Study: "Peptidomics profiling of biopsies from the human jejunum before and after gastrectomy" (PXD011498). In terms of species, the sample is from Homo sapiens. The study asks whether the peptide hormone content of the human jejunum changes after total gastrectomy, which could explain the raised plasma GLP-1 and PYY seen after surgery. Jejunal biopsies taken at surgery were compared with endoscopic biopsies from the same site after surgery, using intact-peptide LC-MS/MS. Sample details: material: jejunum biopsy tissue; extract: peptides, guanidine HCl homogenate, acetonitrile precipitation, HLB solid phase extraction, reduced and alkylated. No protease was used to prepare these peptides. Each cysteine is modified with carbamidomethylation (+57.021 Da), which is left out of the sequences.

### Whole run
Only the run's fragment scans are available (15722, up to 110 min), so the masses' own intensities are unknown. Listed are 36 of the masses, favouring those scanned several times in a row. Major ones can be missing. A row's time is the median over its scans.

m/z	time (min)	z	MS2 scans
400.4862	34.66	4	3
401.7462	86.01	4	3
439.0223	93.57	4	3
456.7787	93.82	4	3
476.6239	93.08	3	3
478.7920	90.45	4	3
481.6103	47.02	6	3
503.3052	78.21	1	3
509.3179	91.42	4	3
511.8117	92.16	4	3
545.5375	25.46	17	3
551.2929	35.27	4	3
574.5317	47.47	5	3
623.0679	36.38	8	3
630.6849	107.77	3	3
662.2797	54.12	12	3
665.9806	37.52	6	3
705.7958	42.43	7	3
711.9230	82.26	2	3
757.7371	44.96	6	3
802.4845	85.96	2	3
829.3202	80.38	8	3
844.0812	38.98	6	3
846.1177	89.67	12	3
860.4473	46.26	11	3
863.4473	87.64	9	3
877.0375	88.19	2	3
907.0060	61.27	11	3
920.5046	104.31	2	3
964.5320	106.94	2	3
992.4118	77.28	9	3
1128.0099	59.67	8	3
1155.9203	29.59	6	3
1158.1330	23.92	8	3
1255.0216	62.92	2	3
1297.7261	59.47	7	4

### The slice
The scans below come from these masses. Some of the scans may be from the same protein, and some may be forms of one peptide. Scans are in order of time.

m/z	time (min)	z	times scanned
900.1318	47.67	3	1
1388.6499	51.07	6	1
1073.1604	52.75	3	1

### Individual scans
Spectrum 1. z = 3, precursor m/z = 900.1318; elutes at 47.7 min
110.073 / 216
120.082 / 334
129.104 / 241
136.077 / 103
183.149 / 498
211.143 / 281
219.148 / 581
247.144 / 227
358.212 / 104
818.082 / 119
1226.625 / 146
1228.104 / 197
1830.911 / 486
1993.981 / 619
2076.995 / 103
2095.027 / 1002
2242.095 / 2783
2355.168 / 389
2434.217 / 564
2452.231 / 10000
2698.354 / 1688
Proposed peptide: FVPIFTYGELQRMQEKERNKGQ
Certainty: 0.90
Protein: Promotilin (MLN, P12872)
Labelled peaks: 120.082 -> imm F, 136.077 -> imm Y, 183.149 -> int PI-CO, 211.143 -> int PI, 219.148 -> a2, 247.144 -> b2, 358.212 -> int PIF, 818.082 -> y20³⁺, 1226.625 -> y20²⁺, 1830.911 -> y15, 1993.981 -> y16, 2095.027 -> y17, 2242.095 -> y18, 2355.168 -> y19, 2434.217 -> y20-H2O, 2452.231 -> y20, 2698.354 -> precursor

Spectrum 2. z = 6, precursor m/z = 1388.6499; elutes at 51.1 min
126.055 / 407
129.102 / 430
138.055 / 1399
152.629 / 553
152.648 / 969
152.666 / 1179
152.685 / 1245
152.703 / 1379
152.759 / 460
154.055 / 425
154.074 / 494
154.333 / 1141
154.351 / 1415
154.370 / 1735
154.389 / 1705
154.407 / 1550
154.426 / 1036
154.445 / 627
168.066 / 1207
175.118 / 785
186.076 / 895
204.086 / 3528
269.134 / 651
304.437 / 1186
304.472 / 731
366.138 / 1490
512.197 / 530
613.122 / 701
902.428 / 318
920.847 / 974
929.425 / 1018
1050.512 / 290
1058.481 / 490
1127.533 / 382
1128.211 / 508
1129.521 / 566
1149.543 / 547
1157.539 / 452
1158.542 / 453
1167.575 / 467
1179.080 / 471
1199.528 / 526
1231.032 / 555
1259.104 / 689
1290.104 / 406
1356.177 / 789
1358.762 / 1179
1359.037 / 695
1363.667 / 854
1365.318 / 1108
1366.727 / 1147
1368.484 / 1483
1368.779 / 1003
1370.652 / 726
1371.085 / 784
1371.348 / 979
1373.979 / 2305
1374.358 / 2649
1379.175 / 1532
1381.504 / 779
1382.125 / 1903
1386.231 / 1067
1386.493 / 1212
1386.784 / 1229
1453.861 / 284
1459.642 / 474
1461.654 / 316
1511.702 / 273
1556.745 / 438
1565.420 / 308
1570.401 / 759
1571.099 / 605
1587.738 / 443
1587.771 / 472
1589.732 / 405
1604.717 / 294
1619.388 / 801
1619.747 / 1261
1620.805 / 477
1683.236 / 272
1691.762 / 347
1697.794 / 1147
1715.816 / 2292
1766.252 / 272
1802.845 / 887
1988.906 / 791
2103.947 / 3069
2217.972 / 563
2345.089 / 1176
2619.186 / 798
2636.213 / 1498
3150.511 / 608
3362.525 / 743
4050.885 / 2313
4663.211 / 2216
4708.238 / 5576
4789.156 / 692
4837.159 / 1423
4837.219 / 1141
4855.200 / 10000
Proposed peptide: no confident match

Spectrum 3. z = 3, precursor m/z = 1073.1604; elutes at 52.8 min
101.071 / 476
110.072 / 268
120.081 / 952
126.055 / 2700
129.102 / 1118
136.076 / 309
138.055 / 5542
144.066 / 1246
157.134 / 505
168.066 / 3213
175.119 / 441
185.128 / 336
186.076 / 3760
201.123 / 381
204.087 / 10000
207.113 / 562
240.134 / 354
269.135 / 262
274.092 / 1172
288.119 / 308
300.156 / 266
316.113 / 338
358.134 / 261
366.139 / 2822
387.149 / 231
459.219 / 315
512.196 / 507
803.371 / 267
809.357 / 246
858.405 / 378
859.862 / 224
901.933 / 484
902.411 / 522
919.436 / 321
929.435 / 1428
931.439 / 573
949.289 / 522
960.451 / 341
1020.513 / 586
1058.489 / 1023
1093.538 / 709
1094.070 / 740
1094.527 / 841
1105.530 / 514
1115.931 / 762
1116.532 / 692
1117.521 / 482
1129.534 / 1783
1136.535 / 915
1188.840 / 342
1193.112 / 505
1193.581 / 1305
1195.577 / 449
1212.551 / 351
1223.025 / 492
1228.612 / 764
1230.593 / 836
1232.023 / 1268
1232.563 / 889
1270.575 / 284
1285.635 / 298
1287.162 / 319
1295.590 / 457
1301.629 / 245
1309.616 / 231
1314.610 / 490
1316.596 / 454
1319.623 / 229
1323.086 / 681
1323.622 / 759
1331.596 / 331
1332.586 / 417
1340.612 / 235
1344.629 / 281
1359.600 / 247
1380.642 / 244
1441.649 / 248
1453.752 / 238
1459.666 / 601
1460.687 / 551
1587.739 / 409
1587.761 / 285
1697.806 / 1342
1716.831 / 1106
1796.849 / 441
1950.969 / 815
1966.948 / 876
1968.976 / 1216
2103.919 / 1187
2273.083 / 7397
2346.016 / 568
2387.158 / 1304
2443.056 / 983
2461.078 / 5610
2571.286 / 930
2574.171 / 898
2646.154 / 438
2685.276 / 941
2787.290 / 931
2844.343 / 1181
Proposed peptide: EQEEKIREQEEMWREEEKMHEQEK
Certainty: 0.60
Protein: Golgin subfamily A member 6-like protein 22 (GOLGA6L22, H0YM25), if the peptide is right
Labelled peaks: 101.071 -> imm Q, 110.072 -> imm H, 129.102 -> y1-H2O, 387.149 -> b3, 929.435 -> y7, 1058.489 -> y8, 2443.056 -> y18-H2O, 2461.078 -> y18, 2574.171 -> y19

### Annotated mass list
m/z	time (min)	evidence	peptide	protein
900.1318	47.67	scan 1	FVPIFTYGELQRMQEKERNKGQ	MLN
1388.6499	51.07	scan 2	unassigned	-
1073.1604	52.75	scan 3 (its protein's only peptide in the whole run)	EQEEKIREQEEMWREEEKMHEQEK (uncertain)	GOLGA6L22, if the peptide is right (rests on one peptide)